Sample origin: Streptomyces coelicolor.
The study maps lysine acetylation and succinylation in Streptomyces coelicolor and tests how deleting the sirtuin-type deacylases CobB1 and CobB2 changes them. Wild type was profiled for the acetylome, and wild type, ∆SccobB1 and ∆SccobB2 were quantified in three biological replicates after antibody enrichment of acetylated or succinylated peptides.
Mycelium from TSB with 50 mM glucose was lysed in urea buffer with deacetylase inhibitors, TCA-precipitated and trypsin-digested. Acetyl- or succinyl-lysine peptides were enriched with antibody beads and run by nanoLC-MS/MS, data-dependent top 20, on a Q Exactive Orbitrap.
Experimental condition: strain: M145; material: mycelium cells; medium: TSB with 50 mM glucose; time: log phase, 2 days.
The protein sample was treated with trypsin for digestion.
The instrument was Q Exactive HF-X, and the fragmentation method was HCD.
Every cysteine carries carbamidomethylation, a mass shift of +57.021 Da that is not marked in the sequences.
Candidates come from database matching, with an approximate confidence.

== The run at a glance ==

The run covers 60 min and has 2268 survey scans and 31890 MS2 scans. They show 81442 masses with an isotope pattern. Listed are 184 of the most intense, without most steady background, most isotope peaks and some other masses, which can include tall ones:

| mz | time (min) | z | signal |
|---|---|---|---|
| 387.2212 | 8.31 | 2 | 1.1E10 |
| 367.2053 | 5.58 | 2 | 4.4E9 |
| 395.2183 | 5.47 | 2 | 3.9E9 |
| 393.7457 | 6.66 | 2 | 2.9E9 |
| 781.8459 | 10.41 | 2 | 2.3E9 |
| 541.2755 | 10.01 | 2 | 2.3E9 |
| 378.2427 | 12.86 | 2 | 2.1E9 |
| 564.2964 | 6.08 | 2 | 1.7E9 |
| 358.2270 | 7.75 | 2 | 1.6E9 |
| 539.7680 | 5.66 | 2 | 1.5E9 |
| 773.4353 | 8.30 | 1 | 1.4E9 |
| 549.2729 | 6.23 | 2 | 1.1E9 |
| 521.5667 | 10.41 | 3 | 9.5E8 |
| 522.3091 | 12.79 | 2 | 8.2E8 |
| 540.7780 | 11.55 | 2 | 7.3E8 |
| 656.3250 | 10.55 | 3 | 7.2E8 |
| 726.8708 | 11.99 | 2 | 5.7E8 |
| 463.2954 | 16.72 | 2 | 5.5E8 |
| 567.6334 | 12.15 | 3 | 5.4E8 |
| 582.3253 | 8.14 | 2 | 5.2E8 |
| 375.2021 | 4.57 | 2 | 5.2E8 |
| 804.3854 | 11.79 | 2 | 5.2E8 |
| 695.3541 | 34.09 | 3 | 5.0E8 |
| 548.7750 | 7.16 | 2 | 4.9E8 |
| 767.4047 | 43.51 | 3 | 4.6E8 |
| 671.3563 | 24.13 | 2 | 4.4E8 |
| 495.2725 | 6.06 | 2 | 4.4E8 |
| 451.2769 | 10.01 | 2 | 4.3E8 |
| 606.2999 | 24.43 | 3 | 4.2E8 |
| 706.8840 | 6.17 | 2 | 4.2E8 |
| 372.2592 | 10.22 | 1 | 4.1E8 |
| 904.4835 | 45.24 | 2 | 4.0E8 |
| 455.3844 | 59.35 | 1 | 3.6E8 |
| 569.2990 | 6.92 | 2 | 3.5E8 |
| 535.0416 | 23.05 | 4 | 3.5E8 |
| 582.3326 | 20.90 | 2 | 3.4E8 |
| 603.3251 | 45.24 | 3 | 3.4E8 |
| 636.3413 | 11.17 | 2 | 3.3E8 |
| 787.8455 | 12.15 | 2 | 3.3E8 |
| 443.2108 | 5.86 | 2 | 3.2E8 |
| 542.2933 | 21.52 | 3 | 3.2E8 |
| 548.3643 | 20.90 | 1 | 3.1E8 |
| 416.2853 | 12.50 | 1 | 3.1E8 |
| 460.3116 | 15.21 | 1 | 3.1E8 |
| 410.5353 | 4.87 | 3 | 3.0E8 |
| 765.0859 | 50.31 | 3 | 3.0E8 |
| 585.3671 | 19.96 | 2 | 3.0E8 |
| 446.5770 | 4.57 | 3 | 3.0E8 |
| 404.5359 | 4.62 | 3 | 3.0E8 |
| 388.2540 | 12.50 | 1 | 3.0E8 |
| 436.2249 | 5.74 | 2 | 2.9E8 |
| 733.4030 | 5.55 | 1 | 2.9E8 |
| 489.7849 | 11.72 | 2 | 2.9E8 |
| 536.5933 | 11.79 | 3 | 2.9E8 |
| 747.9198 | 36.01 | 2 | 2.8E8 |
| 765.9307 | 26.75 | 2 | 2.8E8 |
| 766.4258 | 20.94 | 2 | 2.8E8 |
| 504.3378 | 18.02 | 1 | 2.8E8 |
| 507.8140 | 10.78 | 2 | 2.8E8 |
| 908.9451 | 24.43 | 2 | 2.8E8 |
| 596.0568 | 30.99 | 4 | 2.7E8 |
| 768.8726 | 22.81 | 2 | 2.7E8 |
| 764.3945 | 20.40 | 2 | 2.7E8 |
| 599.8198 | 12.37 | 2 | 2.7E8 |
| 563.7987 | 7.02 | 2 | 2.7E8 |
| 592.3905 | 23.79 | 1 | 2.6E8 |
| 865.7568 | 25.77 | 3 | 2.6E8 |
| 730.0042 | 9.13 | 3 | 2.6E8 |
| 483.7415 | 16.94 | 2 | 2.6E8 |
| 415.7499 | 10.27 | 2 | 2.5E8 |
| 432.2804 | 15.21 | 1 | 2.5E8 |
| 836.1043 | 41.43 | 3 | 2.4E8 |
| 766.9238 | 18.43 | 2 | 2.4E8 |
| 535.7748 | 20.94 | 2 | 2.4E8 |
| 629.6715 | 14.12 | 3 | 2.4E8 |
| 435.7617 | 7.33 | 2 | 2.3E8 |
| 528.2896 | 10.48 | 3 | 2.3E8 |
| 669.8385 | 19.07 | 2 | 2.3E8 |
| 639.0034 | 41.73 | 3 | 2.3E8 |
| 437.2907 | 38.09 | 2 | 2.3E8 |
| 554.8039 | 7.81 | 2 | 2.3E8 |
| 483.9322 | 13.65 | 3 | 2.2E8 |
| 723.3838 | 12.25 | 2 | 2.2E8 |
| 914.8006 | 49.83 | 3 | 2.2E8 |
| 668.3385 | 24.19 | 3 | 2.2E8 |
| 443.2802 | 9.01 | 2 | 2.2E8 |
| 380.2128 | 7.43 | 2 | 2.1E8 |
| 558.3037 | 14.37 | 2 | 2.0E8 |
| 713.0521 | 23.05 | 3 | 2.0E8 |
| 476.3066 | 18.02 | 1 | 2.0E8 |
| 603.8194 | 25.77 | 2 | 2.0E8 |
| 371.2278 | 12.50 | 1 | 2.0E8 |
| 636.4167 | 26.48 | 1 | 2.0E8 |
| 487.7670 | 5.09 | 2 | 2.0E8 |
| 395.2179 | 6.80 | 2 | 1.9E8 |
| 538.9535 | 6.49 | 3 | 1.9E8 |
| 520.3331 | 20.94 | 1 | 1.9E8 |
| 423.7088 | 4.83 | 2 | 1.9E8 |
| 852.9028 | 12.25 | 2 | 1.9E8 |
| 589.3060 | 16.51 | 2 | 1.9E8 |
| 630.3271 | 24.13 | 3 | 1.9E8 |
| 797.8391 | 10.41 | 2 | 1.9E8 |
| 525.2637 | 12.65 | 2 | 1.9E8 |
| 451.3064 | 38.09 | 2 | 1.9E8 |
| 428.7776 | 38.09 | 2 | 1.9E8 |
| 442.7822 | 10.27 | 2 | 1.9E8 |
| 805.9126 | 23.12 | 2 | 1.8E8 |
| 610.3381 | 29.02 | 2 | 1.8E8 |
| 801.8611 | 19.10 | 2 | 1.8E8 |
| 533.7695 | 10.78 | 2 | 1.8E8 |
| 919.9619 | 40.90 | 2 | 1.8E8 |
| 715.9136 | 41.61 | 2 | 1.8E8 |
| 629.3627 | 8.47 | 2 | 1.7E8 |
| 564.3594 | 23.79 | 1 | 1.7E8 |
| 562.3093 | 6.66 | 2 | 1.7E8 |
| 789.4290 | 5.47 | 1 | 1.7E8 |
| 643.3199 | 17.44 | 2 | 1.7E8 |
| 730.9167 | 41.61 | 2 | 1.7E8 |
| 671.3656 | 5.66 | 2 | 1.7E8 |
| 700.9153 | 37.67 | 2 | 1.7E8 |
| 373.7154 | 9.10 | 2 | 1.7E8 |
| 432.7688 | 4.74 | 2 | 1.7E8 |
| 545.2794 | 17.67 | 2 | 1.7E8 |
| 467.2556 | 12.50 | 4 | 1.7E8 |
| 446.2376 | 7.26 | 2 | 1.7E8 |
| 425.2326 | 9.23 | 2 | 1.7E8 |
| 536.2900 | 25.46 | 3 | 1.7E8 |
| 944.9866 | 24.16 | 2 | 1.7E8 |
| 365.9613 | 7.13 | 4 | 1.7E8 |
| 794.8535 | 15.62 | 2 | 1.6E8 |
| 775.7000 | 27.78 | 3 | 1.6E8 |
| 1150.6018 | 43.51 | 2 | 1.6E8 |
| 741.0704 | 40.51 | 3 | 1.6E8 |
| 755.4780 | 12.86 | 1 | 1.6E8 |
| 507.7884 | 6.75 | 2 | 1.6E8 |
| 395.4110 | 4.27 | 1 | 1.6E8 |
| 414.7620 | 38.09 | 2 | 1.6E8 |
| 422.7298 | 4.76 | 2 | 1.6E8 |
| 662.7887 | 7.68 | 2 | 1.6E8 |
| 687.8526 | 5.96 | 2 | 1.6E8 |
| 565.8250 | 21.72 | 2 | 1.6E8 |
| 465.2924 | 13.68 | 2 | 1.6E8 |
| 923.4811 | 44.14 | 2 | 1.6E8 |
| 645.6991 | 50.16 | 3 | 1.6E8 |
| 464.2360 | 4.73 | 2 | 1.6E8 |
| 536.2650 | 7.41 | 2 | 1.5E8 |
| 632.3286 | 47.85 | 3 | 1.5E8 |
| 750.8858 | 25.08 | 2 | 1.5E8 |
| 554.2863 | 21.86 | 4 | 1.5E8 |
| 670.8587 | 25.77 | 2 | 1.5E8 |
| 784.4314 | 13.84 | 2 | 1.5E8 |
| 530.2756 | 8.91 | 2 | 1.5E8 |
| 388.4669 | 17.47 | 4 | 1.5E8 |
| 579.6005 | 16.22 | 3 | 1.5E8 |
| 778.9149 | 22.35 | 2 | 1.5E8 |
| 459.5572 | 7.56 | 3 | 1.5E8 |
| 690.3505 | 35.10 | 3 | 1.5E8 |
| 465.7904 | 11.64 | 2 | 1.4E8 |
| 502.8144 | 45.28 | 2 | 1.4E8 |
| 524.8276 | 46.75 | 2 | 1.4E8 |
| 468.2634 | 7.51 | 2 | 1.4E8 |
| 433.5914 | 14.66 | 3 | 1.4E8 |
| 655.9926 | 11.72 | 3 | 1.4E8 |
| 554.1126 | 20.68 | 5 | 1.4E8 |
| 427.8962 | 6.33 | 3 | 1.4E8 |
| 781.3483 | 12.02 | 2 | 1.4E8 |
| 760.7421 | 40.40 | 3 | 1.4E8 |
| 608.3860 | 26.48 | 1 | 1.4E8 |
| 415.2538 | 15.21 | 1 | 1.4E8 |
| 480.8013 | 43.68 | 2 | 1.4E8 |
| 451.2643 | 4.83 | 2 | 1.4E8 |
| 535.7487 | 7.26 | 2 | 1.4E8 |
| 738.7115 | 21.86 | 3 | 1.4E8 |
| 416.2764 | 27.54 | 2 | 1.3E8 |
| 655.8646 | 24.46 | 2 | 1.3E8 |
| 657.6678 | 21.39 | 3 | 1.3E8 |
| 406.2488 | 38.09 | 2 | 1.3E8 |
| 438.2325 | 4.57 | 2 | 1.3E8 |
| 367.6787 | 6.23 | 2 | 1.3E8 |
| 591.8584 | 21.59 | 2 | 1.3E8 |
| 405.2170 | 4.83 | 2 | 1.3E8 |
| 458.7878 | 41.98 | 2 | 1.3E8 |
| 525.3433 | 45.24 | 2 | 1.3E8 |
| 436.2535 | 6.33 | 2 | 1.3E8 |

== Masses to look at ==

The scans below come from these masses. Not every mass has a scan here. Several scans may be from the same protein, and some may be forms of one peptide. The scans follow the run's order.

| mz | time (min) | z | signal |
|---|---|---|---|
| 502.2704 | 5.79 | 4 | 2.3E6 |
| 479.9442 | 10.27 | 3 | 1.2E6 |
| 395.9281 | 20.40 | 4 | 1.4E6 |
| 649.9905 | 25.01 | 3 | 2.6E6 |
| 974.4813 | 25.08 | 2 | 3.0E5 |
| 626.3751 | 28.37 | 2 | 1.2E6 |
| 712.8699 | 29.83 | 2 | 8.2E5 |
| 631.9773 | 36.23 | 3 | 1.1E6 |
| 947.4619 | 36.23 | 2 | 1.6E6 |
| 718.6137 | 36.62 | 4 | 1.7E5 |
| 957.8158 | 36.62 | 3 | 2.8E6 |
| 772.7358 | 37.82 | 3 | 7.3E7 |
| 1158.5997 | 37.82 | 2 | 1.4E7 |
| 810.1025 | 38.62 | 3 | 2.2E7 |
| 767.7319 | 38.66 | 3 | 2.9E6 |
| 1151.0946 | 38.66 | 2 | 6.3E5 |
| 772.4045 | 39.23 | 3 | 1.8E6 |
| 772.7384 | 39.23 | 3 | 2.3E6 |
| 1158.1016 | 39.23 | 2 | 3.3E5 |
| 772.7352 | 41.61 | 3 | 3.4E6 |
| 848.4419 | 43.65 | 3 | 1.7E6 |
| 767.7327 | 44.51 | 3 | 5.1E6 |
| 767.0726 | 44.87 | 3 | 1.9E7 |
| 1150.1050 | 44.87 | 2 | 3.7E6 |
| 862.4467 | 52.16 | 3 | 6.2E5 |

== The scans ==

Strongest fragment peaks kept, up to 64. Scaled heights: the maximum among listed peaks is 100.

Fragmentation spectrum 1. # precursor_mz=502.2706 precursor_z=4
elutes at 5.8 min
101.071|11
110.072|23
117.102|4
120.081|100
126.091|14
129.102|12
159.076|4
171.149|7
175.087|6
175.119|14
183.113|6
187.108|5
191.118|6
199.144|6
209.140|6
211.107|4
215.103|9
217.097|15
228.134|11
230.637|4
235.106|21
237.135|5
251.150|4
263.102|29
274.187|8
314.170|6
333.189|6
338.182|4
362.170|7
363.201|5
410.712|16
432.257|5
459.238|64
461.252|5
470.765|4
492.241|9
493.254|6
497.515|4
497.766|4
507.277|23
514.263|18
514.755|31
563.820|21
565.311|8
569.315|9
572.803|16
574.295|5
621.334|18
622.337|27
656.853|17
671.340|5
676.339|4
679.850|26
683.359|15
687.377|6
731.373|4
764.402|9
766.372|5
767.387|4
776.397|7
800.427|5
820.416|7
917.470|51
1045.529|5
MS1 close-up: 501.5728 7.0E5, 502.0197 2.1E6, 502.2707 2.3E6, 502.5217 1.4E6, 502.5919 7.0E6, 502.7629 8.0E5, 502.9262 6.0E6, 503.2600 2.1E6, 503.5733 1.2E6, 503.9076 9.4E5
Assigned peaks: y1 175.119 | y3 333.189 | y7 800.427 | y9++ 507.277 | y10++ 563.820 | y11++ 621.334 | y12++ 656.853 | b2 228.134 | b5 565.311 | b7 764.402 | b2-NH3 211.107 | b4-NH3 461.252 | b4-H2O++ 230.637 | b6-NH3 676.339 | b6-H2O++ 338.182 | a1 101.071 | p-H2O++++ 497.515 | p-NH3++++ 497.766 | H immonium 110.072 | K(ac)-NH3 immonium 126.091
Top hit: QVIHSQADIGRPK(ac)AESAR picked at isotope +1
Reliability: confident

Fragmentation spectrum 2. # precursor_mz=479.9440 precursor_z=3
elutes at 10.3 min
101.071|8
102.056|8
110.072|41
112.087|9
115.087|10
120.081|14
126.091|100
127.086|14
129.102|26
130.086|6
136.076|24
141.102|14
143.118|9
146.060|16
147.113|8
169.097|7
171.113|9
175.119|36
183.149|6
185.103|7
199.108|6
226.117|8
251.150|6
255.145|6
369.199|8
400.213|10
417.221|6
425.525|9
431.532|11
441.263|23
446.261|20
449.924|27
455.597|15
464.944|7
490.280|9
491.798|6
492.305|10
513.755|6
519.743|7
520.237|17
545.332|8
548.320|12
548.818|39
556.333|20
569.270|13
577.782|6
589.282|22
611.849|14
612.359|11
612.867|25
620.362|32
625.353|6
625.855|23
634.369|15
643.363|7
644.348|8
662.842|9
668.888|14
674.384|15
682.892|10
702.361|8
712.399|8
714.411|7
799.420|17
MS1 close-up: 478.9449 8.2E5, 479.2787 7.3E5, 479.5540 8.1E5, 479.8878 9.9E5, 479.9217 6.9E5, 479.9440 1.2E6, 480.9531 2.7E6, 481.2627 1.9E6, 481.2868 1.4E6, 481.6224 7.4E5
Assigned peaks: y1 175.119 | y6 714.411 | y8++ 492.305 | y9++ 556.333 | y10++ 620.362 | y11++ 668.888 | y11+++ 446.261 | b2 199.108 | y10-NH3++ 611.849 | a2 171.113 | Q immonium 101.071 | E immonium 102.056 | R-NH3 immonium 112.087
Top hit: TPQQLRPVTIER
Reliability: fairly confident

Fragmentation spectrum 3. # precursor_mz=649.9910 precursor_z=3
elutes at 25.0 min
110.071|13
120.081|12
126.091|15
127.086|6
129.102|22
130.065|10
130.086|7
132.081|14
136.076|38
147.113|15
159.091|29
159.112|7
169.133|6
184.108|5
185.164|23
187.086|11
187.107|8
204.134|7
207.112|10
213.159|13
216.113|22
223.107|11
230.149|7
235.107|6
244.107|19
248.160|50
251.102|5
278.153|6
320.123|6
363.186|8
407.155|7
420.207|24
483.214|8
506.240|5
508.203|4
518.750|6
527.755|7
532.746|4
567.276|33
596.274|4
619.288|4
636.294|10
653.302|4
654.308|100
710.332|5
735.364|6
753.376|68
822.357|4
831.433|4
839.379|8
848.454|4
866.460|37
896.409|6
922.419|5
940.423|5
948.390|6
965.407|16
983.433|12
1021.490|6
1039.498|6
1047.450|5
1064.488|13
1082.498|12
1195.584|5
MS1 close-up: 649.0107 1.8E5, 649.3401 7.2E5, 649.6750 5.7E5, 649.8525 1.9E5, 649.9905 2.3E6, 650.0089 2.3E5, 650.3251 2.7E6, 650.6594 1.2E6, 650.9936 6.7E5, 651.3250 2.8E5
Assigned peaks: y1 147.113 | y2 248.160 | y3 363.186 | y4 420.207 | y5 567.276 | y6 654.308 | y7 753.376 | y8 866.460 | b2 244.107 | b6 710.332 | b7 839.379 | b9 983.433 | b10 1082.498 | b11 1195.584 | y1-H2O 129.102 | y1-NH3 130.086 | y2-H2O 230.149 | y6-H2O 636.294 | y7-H2O 735.364 | y8-H2O 848.454 | b7-NH3 822.357 | b9-H2O++ 483.214 | b10-H2O 1064.488 | b10-H2O++ 532.746 | a2 216.113 | internal SV-CO 159.112 | internal VL-CO 185.164 | internal SV 187.107 | internal SF-CO 207.112 | internal VL 213.159 | internal SF 235.107 | internal FGD 320.123 | internal SFGD 407.155 | H immonium 110.071 | F immonium 120.081 | W immonium 159.091
Top hit: GWSK(carb)HAEGSVLVSFGDTK
Reliability: fairly confident

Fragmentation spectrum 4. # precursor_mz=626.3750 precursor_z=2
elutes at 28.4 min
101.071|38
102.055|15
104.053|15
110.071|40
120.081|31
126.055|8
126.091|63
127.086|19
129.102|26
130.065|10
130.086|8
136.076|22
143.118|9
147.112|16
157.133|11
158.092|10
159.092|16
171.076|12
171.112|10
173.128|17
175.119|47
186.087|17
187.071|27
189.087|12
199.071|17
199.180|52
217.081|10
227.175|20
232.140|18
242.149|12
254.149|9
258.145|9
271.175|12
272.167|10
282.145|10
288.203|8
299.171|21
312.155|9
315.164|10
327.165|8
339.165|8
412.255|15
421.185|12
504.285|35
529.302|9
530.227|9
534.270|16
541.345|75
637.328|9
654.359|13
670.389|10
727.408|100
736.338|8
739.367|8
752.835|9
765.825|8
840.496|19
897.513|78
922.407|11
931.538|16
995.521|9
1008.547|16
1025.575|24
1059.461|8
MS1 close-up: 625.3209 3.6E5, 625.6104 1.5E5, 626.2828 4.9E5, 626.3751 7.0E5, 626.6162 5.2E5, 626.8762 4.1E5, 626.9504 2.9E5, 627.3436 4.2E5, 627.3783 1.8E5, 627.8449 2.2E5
Assigned peaks: y1 175.119 | y2 232.140 | y5 541.345 | y6 670.389 | y7 727.408 | y8 840.496 | y9 897.513 | y10 1025.575 | b2 227.175 | b4 412.255 | y1-NH3 158.092 | y10-NH3 1008.547 | y10-H2O++ 504.285 | a2 199.180 | internal GI-CO 143.118 | internal GI 171.112 | internal QG 186.087 | internal GE 187.071 | internal LQ 242.149 | internal LQG 299.171 | Q immonium 101.071 | E immonium 102.055
Top hit: LLQGIGEPLVGR
Reliability: confident

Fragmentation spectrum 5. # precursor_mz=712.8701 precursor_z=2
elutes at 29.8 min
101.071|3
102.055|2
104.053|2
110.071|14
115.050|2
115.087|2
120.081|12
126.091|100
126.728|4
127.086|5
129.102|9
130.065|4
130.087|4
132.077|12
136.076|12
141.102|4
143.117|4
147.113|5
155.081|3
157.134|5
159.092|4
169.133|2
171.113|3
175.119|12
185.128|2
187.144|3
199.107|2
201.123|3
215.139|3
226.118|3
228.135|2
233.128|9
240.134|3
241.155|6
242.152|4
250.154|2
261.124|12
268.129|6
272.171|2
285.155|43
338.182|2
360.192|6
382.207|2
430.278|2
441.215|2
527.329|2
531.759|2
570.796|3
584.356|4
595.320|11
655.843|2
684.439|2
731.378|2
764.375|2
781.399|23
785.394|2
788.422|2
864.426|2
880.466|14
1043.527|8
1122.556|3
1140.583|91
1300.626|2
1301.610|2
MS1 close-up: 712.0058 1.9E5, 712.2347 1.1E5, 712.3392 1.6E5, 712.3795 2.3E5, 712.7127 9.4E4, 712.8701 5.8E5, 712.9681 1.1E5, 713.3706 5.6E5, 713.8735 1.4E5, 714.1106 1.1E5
Assigned peaks: y1 175.119 | y2 338.182 | y5 595.320 | y6 781.399 | y7 880.466 | y8 1043.527 | y9 1140.583 | y9++ 570.796 | y10++ 655.843 | b2 285.155 | b3 382.207 | y6-NH3 764.375 | b2-NH3 268.129 | internal SI 201.123 | internal PY-CO 233.128 | internal PY 261.124 | internal PYV 360.192 | K(ac)-NH3 immonium 126.091 | Y immonium 136.076 | K(ac) immonium 143.117 | W immonium 159.092
Top hit: NK(ac)PYVWGSIYR
Reliability: confident

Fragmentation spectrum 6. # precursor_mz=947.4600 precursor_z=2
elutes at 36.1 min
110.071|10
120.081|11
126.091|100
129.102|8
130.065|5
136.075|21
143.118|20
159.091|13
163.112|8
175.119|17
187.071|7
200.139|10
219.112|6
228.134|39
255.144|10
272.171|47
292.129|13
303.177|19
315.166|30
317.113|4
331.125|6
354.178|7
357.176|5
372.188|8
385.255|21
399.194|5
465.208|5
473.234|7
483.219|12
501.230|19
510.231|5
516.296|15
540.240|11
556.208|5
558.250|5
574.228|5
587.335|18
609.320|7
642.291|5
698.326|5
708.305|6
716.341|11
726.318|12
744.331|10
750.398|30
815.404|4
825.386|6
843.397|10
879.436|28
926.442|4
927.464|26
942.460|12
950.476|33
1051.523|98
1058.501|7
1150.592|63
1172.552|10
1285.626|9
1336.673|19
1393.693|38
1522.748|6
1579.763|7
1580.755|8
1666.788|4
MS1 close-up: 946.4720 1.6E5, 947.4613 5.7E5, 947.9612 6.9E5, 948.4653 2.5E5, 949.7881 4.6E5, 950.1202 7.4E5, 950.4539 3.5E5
Assigned peaks: y1 175.119 | y2 272.171 | y3 385.255 | y4 516.296 | y5 587.335 | y6 750.398 | y7 879.436 | y8 950.476 | y9 1051.523 | y10 1150.592 | y11 1336.673 | y12 1393.693 | y13 1522.748 | y14 1579.763 | y15 1666.788 | b2 228.134 | b3 315.166 | b4 372.188 | b5 501.230 | b6 558.250 | b7 744.331 | b8 843.397 | y2-NH3 255.144 | b4-H2O 354.178 | b5-H2O 483.219 | b6-H2O 540.240 | b7-H2O 726.318 | b8-H2O 825.386 | b9-H2O 926.442 | a1 143.118 | a2 200.139 | a5 473.234 | a8 815.404 | internal GE 187.071 | internal GSGE 331.125 | K(ac)-NH3 immonium 126.091 | Y immonium 136.075 | W immonium 159.091 | y14 isotope 1580.755
Top hit: K(ac)GSGEGWVTAEYAMLPR
Reliability: fairly confident

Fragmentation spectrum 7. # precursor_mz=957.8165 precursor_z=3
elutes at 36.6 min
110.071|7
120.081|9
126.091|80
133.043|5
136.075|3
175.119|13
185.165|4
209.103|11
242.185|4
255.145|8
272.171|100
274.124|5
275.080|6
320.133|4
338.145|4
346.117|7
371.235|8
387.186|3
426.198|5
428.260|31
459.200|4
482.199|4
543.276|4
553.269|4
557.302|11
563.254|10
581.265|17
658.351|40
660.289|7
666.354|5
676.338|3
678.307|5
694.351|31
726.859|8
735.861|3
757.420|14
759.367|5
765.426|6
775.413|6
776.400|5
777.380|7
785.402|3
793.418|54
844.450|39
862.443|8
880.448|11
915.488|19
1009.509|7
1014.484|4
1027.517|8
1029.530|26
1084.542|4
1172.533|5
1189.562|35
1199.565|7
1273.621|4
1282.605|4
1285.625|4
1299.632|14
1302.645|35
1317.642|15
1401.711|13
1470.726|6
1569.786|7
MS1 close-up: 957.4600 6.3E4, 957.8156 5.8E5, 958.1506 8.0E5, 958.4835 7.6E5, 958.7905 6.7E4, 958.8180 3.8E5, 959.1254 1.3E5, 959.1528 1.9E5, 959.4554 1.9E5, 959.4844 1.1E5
Assigned peaks: y1 175.119 | y2 272.171 | y3 371.235 | y4 428.260 | y5 557.302 | y6 658.351 | y7 757.420 | y8 844.450 | y9 915.488 | y10 1029.530 | y11 1189.562 | y12 1302.645 | y13 1401.711 | b2 209.103 | b3 338.145 | b5 482.199 | b6 581.265 | b7 694.351 | b8 793.418 | b9 880.448 | b10 1027.517 | b11 1084.542 | b12 1199.565 | b14 1470.726 | b14++ 735.861 | b15 1569.786 | b15++ 785.402 | y2-NH3 255.145 | y11-NH3 1172.533 | y12-NH3 1285.625 | b3-H2O 320.133 | b6-H2O 563.254 | b7-H2O 676.338 | b8-H2O 775.413 | b9-H2O 862.443 | b10-H2O 1009.509 | b13-H2O 1282.605 | b14-H2O++ 726.859 | a6 553.269 | a7 666.354 | a8 765.426 | internal LC 274.124 | internal CN 275.080 | internal CNA 346.117 | internal DTK(ac) 387.186 | internal LCNA 459.200 | H immonium 110.071 | F immonium 120.081 | K(ac)-NH3 immonium 126.091 | C(cam) immonium 133.043
Top hit: HAEGSVLVSFGDTK(ac)VLCNASVTEGVPR
Reliability: confident

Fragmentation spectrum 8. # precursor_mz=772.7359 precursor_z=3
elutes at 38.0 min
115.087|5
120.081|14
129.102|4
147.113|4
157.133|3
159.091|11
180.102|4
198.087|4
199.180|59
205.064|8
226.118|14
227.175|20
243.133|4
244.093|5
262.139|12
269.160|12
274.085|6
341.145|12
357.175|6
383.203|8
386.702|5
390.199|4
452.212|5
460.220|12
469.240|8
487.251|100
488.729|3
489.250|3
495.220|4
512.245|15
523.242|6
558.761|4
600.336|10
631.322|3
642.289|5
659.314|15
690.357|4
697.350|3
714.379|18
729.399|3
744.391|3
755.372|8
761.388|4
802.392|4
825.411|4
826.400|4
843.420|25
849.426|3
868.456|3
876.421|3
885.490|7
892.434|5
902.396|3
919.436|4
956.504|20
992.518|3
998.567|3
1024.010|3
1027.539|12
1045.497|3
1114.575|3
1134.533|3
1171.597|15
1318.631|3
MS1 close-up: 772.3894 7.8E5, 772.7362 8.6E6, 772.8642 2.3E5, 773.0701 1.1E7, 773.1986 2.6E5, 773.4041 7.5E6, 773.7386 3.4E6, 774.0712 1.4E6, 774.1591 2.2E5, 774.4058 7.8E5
Assigned peaks: y1 147.113 | y2 262.139 | y3 390.199 | y4 487.251 | y5 600.336 | y6 714.379 | y7 843.420 | y8 956.504 | y9 1027.539 | y10 1114.575 | y11 1171.597 | y12 1318.631 | b2 227.175 | b7 885.490 | b8 998.567 | y1-H2O 129.102 | y4-H2O 469.240 | y6-NH3 697.350 | y7-H2O 825.411 | y7-NH3 826.400 | b7-NH3 868.456 | a2 199.180 | internal M(ox)G 205.064 | internal PQ 226.118 | internal LE 243.133 | internal NE 244.093 | internal PK(carb) 269.160 | internal PQD 341.145 | internal LEN 357.175 | internal PK(carb)N 383.203 | internal PK(carb)NE 512.245 | internal PK(carb)NEF 659.314 | F immonium 120.081
Top hit: LIPK(carb)NEFLM(ox)GSALENLPQDK
Reliability: fairly confident

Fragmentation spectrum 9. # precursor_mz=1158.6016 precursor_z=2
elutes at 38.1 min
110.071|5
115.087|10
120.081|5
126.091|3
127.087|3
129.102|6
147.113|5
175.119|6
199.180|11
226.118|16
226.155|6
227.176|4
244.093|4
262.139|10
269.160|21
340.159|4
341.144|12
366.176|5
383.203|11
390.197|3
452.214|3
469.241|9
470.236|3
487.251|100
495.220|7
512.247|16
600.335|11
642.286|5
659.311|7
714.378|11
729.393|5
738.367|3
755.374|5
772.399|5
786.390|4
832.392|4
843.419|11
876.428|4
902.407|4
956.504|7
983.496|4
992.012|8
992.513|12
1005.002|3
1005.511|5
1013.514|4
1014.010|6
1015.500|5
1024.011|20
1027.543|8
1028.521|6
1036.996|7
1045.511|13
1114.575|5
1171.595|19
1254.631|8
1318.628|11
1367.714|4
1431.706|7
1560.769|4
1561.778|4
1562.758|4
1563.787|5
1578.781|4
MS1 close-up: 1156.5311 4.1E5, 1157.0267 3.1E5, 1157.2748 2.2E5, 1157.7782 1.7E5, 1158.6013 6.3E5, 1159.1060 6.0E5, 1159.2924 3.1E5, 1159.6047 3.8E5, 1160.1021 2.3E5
Assigned peaks: y1 147.113 | y2 262.139 | y3 390.197 | y4 487.251 | y5 600.335 | y6 714.378 | y7 843.419 | y8 956.504 | y9 1027.543 | y10 1114.575 | y11 1171.595 | y12 1318.628 | y13 1431.706 | y14 1578.781 | b2 227.176 | y1-H2O 129.102 | y4-H2O 469.241 | y12-CH4SO 1254.631 | y13-CH4SO 1367.714 | y14-H2O 1560.769 | a2 199.180 | internal PQ 226.118 | internal NE 244.093 | internal PQD 341.144 | F immonium 120.081 | K(ac)-NH3 immonium 126.091 | y14-H2O isotope 1561.778
Top hit: LIPK(ac)NEFLM(ox)GSALENLPQDK picked at isotope +1
Reliability: fairly confident
Competing matches: LIPK(ac)N(deam)EFLM(ox)GSALENLPQDK - doubtful
Either deamidation, or the instrument picked a heavier isotope.

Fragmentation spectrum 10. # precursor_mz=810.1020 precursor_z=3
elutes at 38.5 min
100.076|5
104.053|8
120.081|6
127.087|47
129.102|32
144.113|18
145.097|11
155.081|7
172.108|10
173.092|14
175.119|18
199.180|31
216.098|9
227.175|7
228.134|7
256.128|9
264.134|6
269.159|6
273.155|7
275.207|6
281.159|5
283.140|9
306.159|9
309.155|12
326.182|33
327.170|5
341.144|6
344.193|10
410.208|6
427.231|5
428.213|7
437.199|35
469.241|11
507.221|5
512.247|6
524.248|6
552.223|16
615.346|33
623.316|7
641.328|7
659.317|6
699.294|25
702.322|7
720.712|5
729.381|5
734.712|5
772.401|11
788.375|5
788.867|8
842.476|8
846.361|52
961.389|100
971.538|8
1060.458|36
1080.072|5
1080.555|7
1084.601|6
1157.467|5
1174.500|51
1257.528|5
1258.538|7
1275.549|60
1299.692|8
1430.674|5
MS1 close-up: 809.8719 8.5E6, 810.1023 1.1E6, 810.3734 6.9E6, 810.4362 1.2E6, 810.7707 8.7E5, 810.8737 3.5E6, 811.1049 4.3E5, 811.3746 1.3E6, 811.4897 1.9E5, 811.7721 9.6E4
Assigned peaks: y2 275.207 | y5 615.346 | y7 842.476 | y9 1084.601 | y12 1299.692 | b2 227.175 | y1-H2O 129.102 | a2 199.180 | M immonium 104.053 | F immonium 120.081
Top hit: LIPK(ac)NEFLMGSALENLPQDKK picked at isotope +1
Reliability: leaning
Competing matches: LIPK(ac)N(deam)EFLMGSALENLPQDKK - doubtful
Either deamidation, or the instrument picked a heavier isotope.

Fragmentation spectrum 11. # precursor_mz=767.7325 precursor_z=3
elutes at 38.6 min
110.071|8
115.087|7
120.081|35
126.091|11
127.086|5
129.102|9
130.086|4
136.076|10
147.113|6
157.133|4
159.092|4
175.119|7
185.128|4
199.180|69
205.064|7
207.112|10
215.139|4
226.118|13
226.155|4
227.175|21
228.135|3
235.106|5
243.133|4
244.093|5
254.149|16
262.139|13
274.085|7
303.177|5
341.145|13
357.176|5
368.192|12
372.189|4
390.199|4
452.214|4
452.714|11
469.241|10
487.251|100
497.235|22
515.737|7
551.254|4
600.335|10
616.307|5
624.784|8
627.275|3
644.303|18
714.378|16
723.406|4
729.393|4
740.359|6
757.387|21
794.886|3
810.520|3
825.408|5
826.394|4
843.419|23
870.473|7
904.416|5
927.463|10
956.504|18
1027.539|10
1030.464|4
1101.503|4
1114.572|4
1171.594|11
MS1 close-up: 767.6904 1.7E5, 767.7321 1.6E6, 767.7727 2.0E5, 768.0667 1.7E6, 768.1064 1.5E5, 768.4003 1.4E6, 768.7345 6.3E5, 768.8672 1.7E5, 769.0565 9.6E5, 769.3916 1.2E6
Compared with scan 8, this peptide measures about 15.01 Da lighter. Recurring here: scan 8's y4, y5, y6, y7, y8, y9, y10 and y11. Moved by the same mass: scan 8's b7 to 870.473.
Assigned peaks: y1 147.113 | y2 262.139 | y3 390.199 | y4 487.251 | y5 600.335 | y6 714.378 | y7 843.419 | y8 956.504 | y9 1027.539 | y10 1114.572 | y11 1171.594 | b2 227.175 | b6 723.406 | b7 870.473 | y1-H2O 129.102 | y1-NH3 130.086 | y3-H2O 372.189 | y4-H2O 469.241 | y7-H2O 825.408 | y7-NH3 826.394 | a2 199.180 | internal AL-CO 157.133 | internal AL 185.128 | internal M(ox)G 205.064 | internal LE-CO 215.139 | internal PQ 226.118 | internal PK(fo)-CO 226.155 | internal NL 228.135 | internal LE 243.133 | internal NE 244.093 | internal PK(fo) 254.149 | internal PQD 341.145 | internal LEN 357.176 | internal PK(fo)N 368.192 | internal PK(fo)NE 497.235 | internal PK(fo)NEF 644.303 | internal PK(fo)NEFL 757.387 | F immonium 120.081
Top hit: LIPK(fo)NEFLM(ox)GSALENLPQDK
Reliability: fairly confident

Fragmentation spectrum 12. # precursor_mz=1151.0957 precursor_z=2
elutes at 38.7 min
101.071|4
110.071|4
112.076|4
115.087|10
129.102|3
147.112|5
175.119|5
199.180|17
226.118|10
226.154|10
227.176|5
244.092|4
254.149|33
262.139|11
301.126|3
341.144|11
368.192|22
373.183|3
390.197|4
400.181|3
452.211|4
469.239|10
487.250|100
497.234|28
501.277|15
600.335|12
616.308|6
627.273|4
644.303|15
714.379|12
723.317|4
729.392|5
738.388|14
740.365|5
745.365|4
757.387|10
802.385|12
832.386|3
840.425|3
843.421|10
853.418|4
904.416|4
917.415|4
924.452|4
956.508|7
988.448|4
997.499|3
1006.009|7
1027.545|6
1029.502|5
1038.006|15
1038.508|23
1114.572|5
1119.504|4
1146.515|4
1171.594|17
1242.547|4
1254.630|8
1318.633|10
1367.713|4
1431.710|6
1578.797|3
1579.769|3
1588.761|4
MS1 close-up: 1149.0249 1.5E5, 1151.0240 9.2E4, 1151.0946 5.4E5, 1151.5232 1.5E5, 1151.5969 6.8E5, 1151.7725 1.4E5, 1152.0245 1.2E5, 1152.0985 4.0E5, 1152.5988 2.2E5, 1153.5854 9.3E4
Assigned peaks: y1 147.112 | y2 262.139 | y3 390.197 | y4 487.250 | y5 600.335 | y6 714.379 | y7 843.421 | y8 956.508 | y9 1027.545 | y10 1114.572 | y11 1171.594 | b2 227.176 | b13++ 729.392 | y1-H2O 129.102 | y4-H2O 469.239 | a2 199.180 | internal PQD 341.144 | Q immonium 101.071
Top hit: LIPK(ac)N(deam)EFLMGSALENLPQDK picked at isotope +1
Reliability: fairly confident

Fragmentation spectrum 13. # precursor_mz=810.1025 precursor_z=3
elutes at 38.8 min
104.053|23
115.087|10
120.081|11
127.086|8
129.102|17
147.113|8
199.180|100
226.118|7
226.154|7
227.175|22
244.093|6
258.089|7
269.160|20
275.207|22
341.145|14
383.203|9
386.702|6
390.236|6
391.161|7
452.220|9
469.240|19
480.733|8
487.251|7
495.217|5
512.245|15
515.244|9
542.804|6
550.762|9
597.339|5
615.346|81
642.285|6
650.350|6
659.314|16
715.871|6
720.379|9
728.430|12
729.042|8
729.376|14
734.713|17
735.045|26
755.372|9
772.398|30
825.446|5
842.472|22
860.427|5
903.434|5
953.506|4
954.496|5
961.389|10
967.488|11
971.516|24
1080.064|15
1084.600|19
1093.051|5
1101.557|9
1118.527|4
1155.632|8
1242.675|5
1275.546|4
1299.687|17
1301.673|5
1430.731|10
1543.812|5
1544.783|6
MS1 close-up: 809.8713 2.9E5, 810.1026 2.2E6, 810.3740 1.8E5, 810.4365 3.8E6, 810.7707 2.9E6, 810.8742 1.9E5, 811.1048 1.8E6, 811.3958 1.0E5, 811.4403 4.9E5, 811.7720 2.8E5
Assigned peaks: y1 147.113 | y2 275.207 | y3 390.236 | y5 615.346 | y6 728.430 | y7 842.472 | y8 971.516 | y9 1084.600 | y9++ 542.804 | y10 1155.632 | y11 1242.675 | y12 1299.687 | y12++ 650.350 | y13 1430.731 | y13++ 715.871 | y14 1543.812 | y17++ 967.488 | b2 227.175 | y1-H2O 129.102 | y5-H2O 597.339 | y7-NH3 825.446 | y8-H2O 953.506 | y8-NH3 954.496 | a2 199.180 | internal PQ 226.118 | internal NE 244.093 | internal PQD 341.145 | internal NEF 391.161 | internal PQDK 469.240 | M immonium 104.053 | F immonium 120.081
Top hit: LIPK(ac)NEFLMGSALENLPQDKK picked at isotope +1
Reliability: fairly confident

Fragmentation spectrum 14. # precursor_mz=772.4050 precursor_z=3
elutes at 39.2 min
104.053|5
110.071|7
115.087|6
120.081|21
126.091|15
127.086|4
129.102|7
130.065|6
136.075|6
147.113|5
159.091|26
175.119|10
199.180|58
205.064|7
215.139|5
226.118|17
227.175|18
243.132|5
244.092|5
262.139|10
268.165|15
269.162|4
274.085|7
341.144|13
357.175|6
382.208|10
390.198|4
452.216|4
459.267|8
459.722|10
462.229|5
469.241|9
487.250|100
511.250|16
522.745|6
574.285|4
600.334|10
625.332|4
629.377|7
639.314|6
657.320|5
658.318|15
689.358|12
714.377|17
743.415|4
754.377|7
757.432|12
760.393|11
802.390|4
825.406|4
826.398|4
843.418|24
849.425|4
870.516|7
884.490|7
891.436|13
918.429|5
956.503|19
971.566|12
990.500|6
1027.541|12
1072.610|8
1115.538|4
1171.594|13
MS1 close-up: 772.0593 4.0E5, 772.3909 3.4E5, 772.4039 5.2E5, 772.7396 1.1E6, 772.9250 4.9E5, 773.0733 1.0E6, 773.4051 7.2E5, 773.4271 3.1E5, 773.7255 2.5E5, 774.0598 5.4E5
Compared with scan 8, the neutral mass is about 0.99 Da lighter. The peaks in common include that scan's y3, y4, y5, y6, y7, y8, y9 and y11. Shifted by that mass: that scan's b7 to 884.490.
Assigned peaks: y1 147.113 | y2 262.139 | y3 390.198 | y4 487.250 | y5 600.334 | y6 714.377 | y7 843.418 | y8 956.503 | y9 1027.541 | y11 1171.594 | b2 227.175 | b7 884.490 | y1-H2O 129.102 | y4-H2O 469.241 | y7-H2O 825.406 | y7-NH3 826.398 | b15-H2O++ 849.425 | a2 199.180 | internal M(ox)G 205.064 | internal LE-CO 215.139 | internal PQ 226.118 | internal LE 243.132 | internal NE 244.092 | internal PK(ac) 268.165 | internal PQD 341.144 | internal LEN 357.175 | internal PK(ac)N 382.208 | internal PK(ac)NE 511.250 | internal PK(ac)NEF 658.318 | M immonium 104.053 | F immonium 120.081 | K(ac)-NH3 immonium 126.091
Top hit: LIPK(ac)NEFLM(ox)GSALENLPQDK
Reliability: confident

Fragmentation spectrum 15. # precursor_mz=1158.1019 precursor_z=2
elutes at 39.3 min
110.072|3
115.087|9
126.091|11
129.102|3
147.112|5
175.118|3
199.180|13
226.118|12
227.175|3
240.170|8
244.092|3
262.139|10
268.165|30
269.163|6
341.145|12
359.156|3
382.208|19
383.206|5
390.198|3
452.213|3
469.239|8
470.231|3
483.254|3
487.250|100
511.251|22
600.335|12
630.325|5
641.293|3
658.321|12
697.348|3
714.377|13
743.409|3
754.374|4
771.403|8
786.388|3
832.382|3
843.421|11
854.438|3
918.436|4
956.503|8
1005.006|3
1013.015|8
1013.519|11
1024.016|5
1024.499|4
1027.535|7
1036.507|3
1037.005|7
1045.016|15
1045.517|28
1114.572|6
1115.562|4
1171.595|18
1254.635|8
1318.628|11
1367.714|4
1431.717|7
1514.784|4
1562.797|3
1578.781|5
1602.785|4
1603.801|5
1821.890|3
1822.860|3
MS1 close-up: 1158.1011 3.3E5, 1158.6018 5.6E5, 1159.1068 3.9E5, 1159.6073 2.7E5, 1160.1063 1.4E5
The same neutral mass as scan 14, at another charge and at about the same time. Shared peaks include that scan's y3, y4, y5, y6, y7, y8, y9 and y11.
Assigned peaks: y1 147.112 | y2 262.139 | y3 390.198 | y4 487.250 | y5 600.335 | y6 714.377 | y7 843.421 | y8 956.503 | y9 1027.535 | y10 1114.572 | y11 1171.595 | y12 1318.628 | y13 1431.717 | y14 1578.781 | y18++ 1045.016 | b2 227.175 | y1-H2O 129.102 | y4-H2O 469.239 | y6-NH3 697.348 | y12-CH4SO 1254.635 | y13-CH4SO 1367.714 | y14-CH4SO 1514.784 | y18-CH4SO++ 1013.015 | y18-NH3++ 1036.507 | a2 199.180 | internal PQ 226.118 | internal PK(ac)-CO 240.170 | internal NE 244.092 | internal PK(ac) 268.165 | internal PQD 341.145 | internal PK(ac)N 382.208 | internal PK(ac)NE 511.251 | internal PK(ac)NEF 658.321 | internal PK(ac)NEFL 771.403 | K(ac)-NH3 immonium 126.091 | y18-CH4SO++ isotope 1013.519 | y18-NH3++ isotope 1037.005 | y18++ isotope 1045.517
Top hit: LIPK(ac)NEFLM(ox)GSALENLPQDK
Reliability: confident

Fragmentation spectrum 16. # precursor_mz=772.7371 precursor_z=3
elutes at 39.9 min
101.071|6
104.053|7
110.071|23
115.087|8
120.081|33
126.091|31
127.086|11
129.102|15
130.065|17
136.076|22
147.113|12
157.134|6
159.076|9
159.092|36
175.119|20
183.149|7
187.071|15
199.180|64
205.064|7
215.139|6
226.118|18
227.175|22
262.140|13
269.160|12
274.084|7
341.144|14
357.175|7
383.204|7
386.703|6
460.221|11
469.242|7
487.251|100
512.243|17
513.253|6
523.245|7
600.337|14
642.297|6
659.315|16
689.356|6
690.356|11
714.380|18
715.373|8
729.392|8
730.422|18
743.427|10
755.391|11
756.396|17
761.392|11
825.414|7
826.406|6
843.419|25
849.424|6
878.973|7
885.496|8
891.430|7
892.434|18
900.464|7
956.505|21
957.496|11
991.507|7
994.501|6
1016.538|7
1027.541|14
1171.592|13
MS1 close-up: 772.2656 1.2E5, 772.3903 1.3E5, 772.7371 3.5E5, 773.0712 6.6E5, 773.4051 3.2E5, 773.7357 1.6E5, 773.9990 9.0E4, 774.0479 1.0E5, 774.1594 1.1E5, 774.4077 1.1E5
Assigned peaks: y1 147.113 | y2 262.140 | y4 487.251 | y5 600.337 | y6 714.380 | y7 843.419 | y8 956.505 | y9 1027.541 | y11 1171.592 | b2 227.175 | y1-H2O 129.102 | y4-H2O 469.242 | y7-H2O 825.414 | b15-H2O++ 849.424 | a2 199.180 | internal SA 159.076 | internal M(ox)G 205.064 | internal PQ 226.118 | internal PQD 341.144 | internal LEN 357.175 | Q immonium 101.071 | M immonium 104.053 | F immonium 120.081 | K(ac)-NH3 immonium 126.091
Top hit: LIPK(ac)NEFLM(ox)GSALENLPQDK picked at isotope +1
Reliability: confident

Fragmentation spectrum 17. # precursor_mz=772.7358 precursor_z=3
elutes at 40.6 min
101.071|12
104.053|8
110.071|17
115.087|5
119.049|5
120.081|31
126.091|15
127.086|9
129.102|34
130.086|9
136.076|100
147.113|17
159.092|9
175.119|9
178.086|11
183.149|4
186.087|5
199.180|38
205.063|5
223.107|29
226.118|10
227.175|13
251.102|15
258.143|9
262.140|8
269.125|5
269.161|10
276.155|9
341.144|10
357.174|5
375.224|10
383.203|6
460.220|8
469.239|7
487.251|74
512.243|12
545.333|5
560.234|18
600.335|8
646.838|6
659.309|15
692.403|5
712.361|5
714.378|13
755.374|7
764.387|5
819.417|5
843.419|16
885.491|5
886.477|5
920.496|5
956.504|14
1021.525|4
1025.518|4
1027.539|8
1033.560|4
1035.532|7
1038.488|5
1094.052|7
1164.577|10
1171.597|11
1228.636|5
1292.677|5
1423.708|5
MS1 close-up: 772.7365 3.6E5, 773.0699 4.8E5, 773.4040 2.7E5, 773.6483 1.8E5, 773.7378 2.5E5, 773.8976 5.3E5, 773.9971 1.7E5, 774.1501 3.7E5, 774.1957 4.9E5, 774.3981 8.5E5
Same precursor as scan 8, but 3 min later. The peaks in common include scan 8's y2, y4, y5, y6, y7, y8, y9 and y11.
Assigned peaks: y1 147.113 | y2 262.140 | y4 487.251 | y5 600.335 | y6 714.378 | y7 843.419 | y8 956.504 | y9 1027.539 | y11 1171.597 | b2 227.175 | y1-H2O 129.102 | y1-NH3 130.086 | y4-H2O 469.239 | a2 199.180 | internal PQD 341.144 | internal LEN 357.174 | internal PK(carb)N 383.203 | internal PK(carb)NE 512.243 | Q immonium 101.071 | M immonium 104.053 | F immonium 120.081
Top hit: LIPK(carb)NEFLM(ox)GSALENLPQDK
Reliability: fairly confident

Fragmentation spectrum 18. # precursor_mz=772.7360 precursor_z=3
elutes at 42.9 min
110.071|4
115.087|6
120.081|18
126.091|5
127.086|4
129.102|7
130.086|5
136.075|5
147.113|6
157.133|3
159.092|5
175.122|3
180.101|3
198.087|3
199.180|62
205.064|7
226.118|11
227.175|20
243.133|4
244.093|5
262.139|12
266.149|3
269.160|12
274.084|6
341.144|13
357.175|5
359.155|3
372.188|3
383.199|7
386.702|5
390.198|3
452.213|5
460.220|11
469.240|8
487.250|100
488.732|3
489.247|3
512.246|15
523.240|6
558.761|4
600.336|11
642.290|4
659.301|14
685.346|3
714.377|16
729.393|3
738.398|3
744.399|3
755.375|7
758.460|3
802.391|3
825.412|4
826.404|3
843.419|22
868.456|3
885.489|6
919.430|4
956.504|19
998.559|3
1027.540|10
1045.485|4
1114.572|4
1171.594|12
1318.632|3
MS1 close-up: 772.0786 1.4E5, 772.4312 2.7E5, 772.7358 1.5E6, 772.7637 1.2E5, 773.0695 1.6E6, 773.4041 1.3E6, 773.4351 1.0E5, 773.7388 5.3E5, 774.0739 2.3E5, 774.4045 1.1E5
The same precursor as scan 8, but 5 min later. Shared peaks include scan 8's y5, y6, y7, y8, y9, y10, y11 and y12.
Assigned peaks: y1 147.113 | y2 262.139 | y3 390.198 | y4 487.250 | y5 600.336 | y6 714.377 | y7 843.419 | y8 956.504 | y9 1027.540 | y10 1114.572 | y11 1171.594 | y12 1318.632 | b2 227.175 | b7 885.489 | b8 998.559 | y1-H2O 129.102 | y1-NH3 130.086 | y3-H2O 372.188 | y4-H2O 469.240 | y7-H2O 825.412 | b7-NH3 868.456 | a2 199.180 | internal M(ox)G 205.064 | internal PQ 226.118 | internal LE 243.133 | internal NE 244.093 | internal PK(carb) 269.160 | internal PQD 341.144 | internal LEN 357.175 | internal PK(carb)NE 512.246 | F immonium 120.081
Top hit: LIPK(carb)NEFLM(ox)GSALENLPQDK
Reliability: fairly confident

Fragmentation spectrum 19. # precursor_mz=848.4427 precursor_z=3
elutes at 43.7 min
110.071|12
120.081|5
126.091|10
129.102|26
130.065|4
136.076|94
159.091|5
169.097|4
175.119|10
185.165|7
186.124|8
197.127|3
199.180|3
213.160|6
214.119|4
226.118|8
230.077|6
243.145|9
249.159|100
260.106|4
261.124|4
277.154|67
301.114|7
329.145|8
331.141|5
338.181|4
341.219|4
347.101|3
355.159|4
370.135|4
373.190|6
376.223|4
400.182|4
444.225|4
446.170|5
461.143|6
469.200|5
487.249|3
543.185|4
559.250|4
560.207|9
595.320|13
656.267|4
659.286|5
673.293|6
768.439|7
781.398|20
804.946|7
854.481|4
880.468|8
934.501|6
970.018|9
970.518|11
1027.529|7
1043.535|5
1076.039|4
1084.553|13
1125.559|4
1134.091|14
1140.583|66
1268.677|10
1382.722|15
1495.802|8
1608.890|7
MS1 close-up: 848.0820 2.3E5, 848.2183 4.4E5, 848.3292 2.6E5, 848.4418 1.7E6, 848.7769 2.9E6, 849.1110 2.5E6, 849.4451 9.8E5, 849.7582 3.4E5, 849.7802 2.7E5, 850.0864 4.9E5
Relative to scan 5, this peptide measures about 1118.58 Da heavier. The peaks in common include scan 5's y1, y2, y5, y6, y7, y8 and y9.
Assigned peaks: y1 175.119 | y2 338.181 | y5 595.320 | y6 781.398 | y7 880.468 | y8 1043.535 | y9 1140.583 | y10 1268.677 | y11 1382.722 | y12 1495.802 | y13 1608.890 | y13++ 804.946 | y14++ 854.481 | y15++ 934.501 | y16++ 970.018 | y17++ 1027.529 | y18++ 1084.553 | y19++ 1134.091 | b2 277.154 | b3 376.223 | y18-NH3++ 1076.039 | a2 249.159 | internal LV-CO 185.165 | internal VN-CO 186.124 | internal LV 213.160 | internal VN 214.119 | internal ND 230.077 | internal NK 243.145 | internal CV 260.106 | internal PY 261.124 | internal NDA 301.114 | internal VND 329.145 | internal ACV 331.141 | internal LLN 341.219 | internal DAC 347.101 | internal CVL 373.190 | internal VNDA 400.182 | internal ACVL 444.225 | internal DACV 446.170 | internal NDAC 461.143 | Y immonium 136.076 | W immonium 159.091 | y16++ isotope 970.518
Top hit: YLVNDACVLLNKPYVWGSIYR
Reliability: confident

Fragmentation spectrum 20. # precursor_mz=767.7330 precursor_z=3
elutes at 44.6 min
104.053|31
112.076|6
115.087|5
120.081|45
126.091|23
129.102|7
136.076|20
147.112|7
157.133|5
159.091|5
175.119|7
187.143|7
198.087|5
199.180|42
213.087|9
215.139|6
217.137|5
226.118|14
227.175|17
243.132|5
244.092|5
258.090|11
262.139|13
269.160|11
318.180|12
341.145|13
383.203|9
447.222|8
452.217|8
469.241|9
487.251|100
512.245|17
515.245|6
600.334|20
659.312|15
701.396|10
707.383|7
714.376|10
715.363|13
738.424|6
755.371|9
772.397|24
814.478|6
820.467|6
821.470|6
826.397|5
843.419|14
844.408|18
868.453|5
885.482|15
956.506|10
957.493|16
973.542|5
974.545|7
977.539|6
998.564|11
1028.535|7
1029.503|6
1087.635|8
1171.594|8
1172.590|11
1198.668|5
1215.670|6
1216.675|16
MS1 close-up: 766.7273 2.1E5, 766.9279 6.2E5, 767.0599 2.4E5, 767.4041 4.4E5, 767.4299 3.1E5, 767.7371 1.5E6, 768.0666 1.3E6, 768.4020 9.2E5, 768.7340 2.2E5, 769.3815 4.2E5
Assigned peaks: y1 147.112 | y2 262.139 | y4 487.251 | y5 600.334 | y6 714.376 | y7 843.419 | y8 956.506 | y11 1171.594 | b2 227.175 | b8 998.564 | y1-H2O 129.102 | y4-H2O 469.241 | y7-NH3 826.397 | a2 199.180 | internal LE-CO 215.139 | internal PQ 226.118 | internal LE 243.132 | internal EN 244.092 | internal PQD 341.145 | M immonium 104.053 | F immonium 120.081 | K(ac)-NH3 immonium 126.091 | y11 isotope 1172.590
Top hit: LIPK(ac)N(deam)EFLMGSALENLPQDK picked at isotope +1
Reliability: leaning
Competing matches: LIPK(ac)NEFLMGSALEN(deam)LPQDK picked at isotope +1 - doubtful

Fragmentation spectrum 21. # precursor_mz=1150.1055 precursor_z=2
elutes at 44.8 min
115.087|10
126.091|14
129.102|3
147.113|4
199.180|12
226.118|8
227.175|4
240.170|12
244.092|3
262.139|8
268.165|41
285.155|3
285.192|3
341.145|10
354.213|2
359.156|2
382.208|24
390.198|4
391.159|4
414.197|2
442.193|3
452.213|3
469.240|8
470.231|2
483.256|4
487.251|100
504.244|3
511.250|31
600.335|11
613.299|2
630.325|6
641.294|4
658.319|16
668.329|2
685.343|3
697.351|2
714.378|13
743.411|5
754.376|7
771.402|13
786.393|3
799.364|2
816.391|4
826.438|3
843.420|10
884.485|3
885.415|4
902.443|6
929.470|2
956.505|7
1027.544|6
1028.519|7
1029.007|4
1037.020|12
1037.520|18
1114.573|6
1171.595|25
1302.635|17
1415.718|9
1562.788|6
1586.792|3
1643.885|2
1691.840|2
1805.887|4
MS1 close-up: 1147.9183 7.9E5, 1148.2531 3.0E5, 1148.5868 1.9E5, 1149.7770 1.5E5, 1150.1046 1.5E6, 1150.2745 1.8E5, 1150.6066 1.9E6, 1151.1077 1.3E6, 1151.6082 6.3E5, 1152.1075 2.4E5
Compared with scan 15, the neutral mass is about 15.99 Da lighter. Recurring here: scan 15's y4, y5, y6, y7, y8, y9, y10 and y11. Shifted by that mass, divided by the ion's charge: that scan's y12 to 1302.635, y13 to 1415.718, y14 to 1562.788, y18++ to 1037.020.
Assigned peaks: y1 147.113 | y2 262.139 | y3 390.198 | y4 487.251 | y5 600.335 | y6 714.378 | y7 843.420 | y8 956.505 | y9 1027.544 | y10 1114.573 | y11 1171.595 | y12 1302.635 | y13 1415.718 | y14 1562.788 | y15 1691.840 | y16 1805.887 | y18++ 1037.020 | b2 227.175 | b7 884.485 | y1-H2O 129.102 | y4-H2O 469.240 | y6-NH3 697.351 | a2 199.180 | internal PQ 226.118 | internal PK(ac)-CO 240.170 | internal NE 244.092 | internal PK(ac) 268.165 | internal K(ac)N 285.155 | internal PQD 341.145 | internal PK(ac)N 382.208 | internal NEF 391.159 | internal K(ac)NE 414.197 | internal NEFL 504.244 | internal PK(ac)NE 511.250 | internal PK(ac)NEF 658.319 | internal PK(ac)NEFL 771.402 | K(ac)-NH3 immonium 126.091 | y18++ isotope 1037.520
Top hit: LIPK(ac)NEFLMGSALENLPQDK
Reliability: confident

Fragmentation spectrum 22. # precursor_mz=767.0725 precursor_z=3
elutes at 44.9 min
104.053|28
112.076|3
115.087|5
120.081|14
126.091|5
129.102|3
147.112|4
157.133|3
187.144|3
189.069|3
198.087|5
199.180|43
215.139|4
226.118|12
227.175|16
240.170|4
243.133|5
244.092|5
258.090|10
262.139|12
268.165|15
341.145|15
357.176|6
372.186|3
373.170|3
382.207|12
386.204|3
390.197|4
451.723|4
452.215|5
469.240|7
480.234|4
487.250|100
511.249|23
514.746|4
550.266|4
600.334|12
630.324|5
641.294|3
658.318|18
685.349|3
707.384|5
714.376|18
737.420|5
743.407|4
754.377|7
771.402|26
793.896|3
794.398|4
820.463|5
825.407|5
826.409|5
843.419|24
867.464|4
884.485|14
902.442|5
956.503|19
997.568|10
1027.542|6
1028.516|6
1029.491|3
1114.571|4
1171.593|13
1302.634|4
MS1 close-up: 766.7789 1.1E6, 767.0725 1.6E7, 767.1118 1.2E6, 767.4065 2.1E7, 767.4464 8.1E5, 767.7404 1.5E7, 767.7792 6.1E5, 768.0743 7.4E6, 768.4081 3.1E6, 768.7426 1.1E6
Same neutral mass as scan 21, in a different charge state and at about the same time. Shared peaks include scan 21's y5, y6, y7, y8, y9, y10, y11 and y12.
Assigned peaks: y1 147.112 | y2 262.139 | y3 390.197 | y4 487.250 | y5 600.334 | y6 714.376 | y7 843.419 | y8 956.503 | y9 1027.542 | y10 1114.571 | y11 1171.593 | y12 1302.634 | b2 227.175 | b6 737.420 | b7 884.485 | b8 997.568 | y1-H2O 129.102 | y3-H2O 372.186 | y3-NH3 373.170 | y4-H2O 469.240 | y7-H2O 825.407 | b7-NH3 867.464 | a2 199.180 | internal MG 189.069 | internal LE-CO 215.139 | internal PQ 226.118 | internal PK(ac)-CO 240.170 | internal LE 243.133 | internal NE 244.092 | internal PK(ac) 268.165 | internal PQD 341.145 | internal LEN 357.176 | internal PK(ac)N 382.207 | internal PK(ac)NE 511.249 | internal PK(ac)NEF 658.318 | internal PK(ac)NEFL 771.402 | M immonium 104.053 | F immonium 120.081 | K(ac)-NH3 immonium 126.091 | y7-H2O isotope 826.409
Top hit: LIPK(ac)NEFLMGSALENLPQDK
Reliability: confident

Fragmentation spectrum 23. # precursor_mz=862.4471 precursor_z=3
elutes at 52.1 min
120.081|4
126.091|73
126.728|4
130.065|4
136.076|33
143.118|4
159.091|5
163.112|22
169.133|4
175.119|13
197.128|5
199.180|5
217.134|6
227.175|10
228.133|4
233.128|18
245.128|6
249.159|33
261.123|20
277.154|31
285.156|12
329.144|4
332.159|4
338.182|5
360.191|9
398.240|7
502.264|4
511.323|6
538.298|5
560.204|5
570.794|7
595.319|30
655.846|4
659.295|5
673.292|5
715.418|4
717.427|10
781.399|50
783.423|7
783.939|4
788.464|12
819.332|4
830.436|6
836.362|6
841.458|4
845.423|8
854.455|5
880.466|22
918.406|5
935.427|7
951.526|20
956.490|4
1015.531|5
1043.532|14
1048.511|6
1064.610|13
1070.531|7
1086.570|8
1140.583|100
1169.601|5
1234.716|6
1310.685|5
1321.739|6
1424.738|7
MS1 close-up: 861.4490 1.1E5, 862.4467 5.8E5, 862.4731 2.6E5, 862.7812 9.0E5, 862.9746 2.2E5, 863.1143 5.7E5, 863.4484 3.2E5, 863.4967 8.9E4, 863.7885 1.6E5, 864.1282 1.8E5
Relative to scan 19, this peptide measures about 42.01 Da heavier. The peaks in common include that scan's b2, y1, y2, y5, y6, y7, y8 and y9. Shifted by that mass: scan 19's y10 to 1310.685, y11 to 1424.738.
Assigned peaks: y1 175.119 | y2 338.182 | y4 538.298 | y5 595.319 | y6 781.399 | y7 880.466 | y8 1043.532 | y9 1140.583 | y9++ 570.794 | y10 1310.685 | y10++ 655.846 | y11 1424.738 | b2 277.154 | b7 836.362 | b8 935.427 | b9 1048.511 | b7-NH3 819.332 | b8-NH3 918.406 | a2 249.159 | internal LL-CO 199.180 | internal LL 227.175 | internal LN 228.133 | internal PY-CO 233.128 | internal PY 261.123 | internal NK(ac) 285.156 | internal VND 329.144 | internal PYV 360.191 | internal LNK(ac) 398.240 | internal LLNK(ac) 511.323 | K(ac)-NH3 immonium 126.091 | Y immonium 136.076 | K(ac) immonium 143.118 | W immonium 159.091
Top hit: YLVNDACVLLNK(ac)PYVWGSIYR
Reliability: confident

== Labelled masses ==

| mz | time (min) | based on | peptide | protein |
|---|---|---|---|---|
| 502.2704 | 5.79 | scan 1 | QVIHSQADIGRPK(ac)AESAR picked at isotope +1 | Probable adenylyltransferase/sulfurtransferase MoeZ (Q9FCL0) |
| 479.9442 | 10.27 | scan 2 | TPQQLRPVTIER | rph |
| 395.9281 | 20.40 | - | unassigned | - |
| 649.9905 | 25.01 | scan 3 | GWSK(carb)HAEGSVLVSFGDTK | rph |
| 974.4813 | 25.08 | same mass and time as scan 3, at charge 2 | GWSK(carb)HAEGSVLVSFGDTK | rph |
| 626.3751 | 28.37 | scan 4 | LLQGIGEPLVGR | Probable adenylyltransferase/sulfurtransferase MoeZ (Q9FCL0) |
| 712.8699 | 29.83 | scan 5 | NK(ac)PYVWGSIYR | Probable adenylyltransferase/sulfurtransferase MoeZ (Q9FCL0) |
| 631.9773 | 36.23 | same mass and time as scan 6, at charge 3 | K(ac)GSGEGWVTAEYAMLPR | rph |
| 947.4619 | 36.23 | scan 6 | K(ac)GSGEGWVTAEYAMLPR | rph |
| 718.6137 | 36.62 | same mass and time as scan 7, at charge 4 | HAEGSVLVSFGDTK(ac)VLCNASVTEGVPR | rph |
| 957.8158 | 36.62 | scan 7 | HAEGSVLVSFGDTK(ac)VLCNASVTEGVPR | rph |
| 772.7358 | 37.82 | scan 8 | LIPK(carb)NEFLM(ox)GSALENLPQDK | Probable adenylyltransferase/sulfurtransferase MoeZ (Q9FCL0) |
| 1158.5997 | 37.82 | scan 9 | LIPK(ac)NEFLM(ox)GSALENLPQDK picked at isotope +1 | Probable adenylyltransferase/sulfurtransferase MoeZ (Q9FCL0) |
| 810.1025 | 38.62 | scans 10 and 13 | LIPK(ac)NEFLMGSALENLPQDKK picked at isotope +1 | Probable adenylyltransferase/sulfurtransferase MoeZ (Q9FCL0) |
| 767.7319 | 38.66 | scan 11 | LIPK(fo)NEFLM(ox)GSALENLPQDK | Probable adenylyltransferase/sulfurtransferase MoeZ (Q9FCL0) |
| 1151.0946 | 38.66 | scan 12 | LIPK(ac)N(deam)EFLMGSALENLPQDK picked at isotope +1 | Probable adenylyltransferase/sulfurtransferase MoeZ (Q9FCL0) |
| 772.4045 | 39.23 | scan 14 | LIPK(ac)NEFLM(ox)GSALENLPQDK | Probable adenylyltransferase/sulfurtransferase MoeZ (Q9FCL0) |
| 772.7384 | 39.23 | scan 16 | LIPK(ac)NEFLM(ox)GSALENLPQDK picked at isotope +1 | Probable adenylyltransferase/sulfurtransferase MoeZ (Q9FCL0) |
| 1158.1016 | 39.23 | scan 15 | LIPK(ac)NEFLM(ox)GSALENLPQDK | Probable adenylyltransferase/sulfurtransferase MoeZ (Q9FCL0) |
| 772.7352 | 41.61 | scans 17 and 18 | LIPK(carb)NEFLM(ox)GSALENLPQDK | Probable adenylyltransferase/sulfurtransferase MoeZ (Q9FCL0) |
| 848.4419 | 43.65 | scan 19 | YLVNDACVLLNKPYVWGSIYR | Probable adenylyltransferase/sulfurtransferase MoeZ (Q9FCL0) |
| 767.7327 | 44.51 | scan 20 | LIPK(ac)N(deam)EFLMGSALENLPQDK picked at isotope +1 (uncertain) | Probable adenylyltransferase/sulfurtransferase MoeZ (Q9FCL0) |
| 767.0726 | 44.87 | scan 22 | LIPK(ac)NEFLMGSALENLPQDK | Probable adenylyltransferase/sulfurtransferase MoeZ (Q9FCL0) |
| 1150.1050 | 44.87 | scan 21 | LIPK(ac)NEFLMGSALENLPQDK | Probable adenylyltransferase/sulfurtransferase MoeZ (Q9FCL0) |
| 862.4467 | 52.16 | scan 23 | YLVNDACVLLNK(ac)PYVWGSIYR | Probable adenylyltransferase/sulfurtransferase MoeZ (Q9FCL0) |

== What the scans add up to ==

- Scans 1, 4, 5, 8, 9, 11, 12, 13, 14, 15, 16, 17, 18, 19, 20, 21, 22 and 23: 6 peptides of Probable adenylyltransferase/sulfurtransferase MoeZ (SCO5178, Q9FCL0). These scans cover residues 83-100, 145-165, 221-232 and 325-345 of its 392 residues. Scan 10 may belong here too.
- Scans 2, 3, 6 and 7: 4 peptides of Ribonuclease PH (rph, Q9S2H7). These scans cover residues 8-50 and 53-69 of its 245 residues.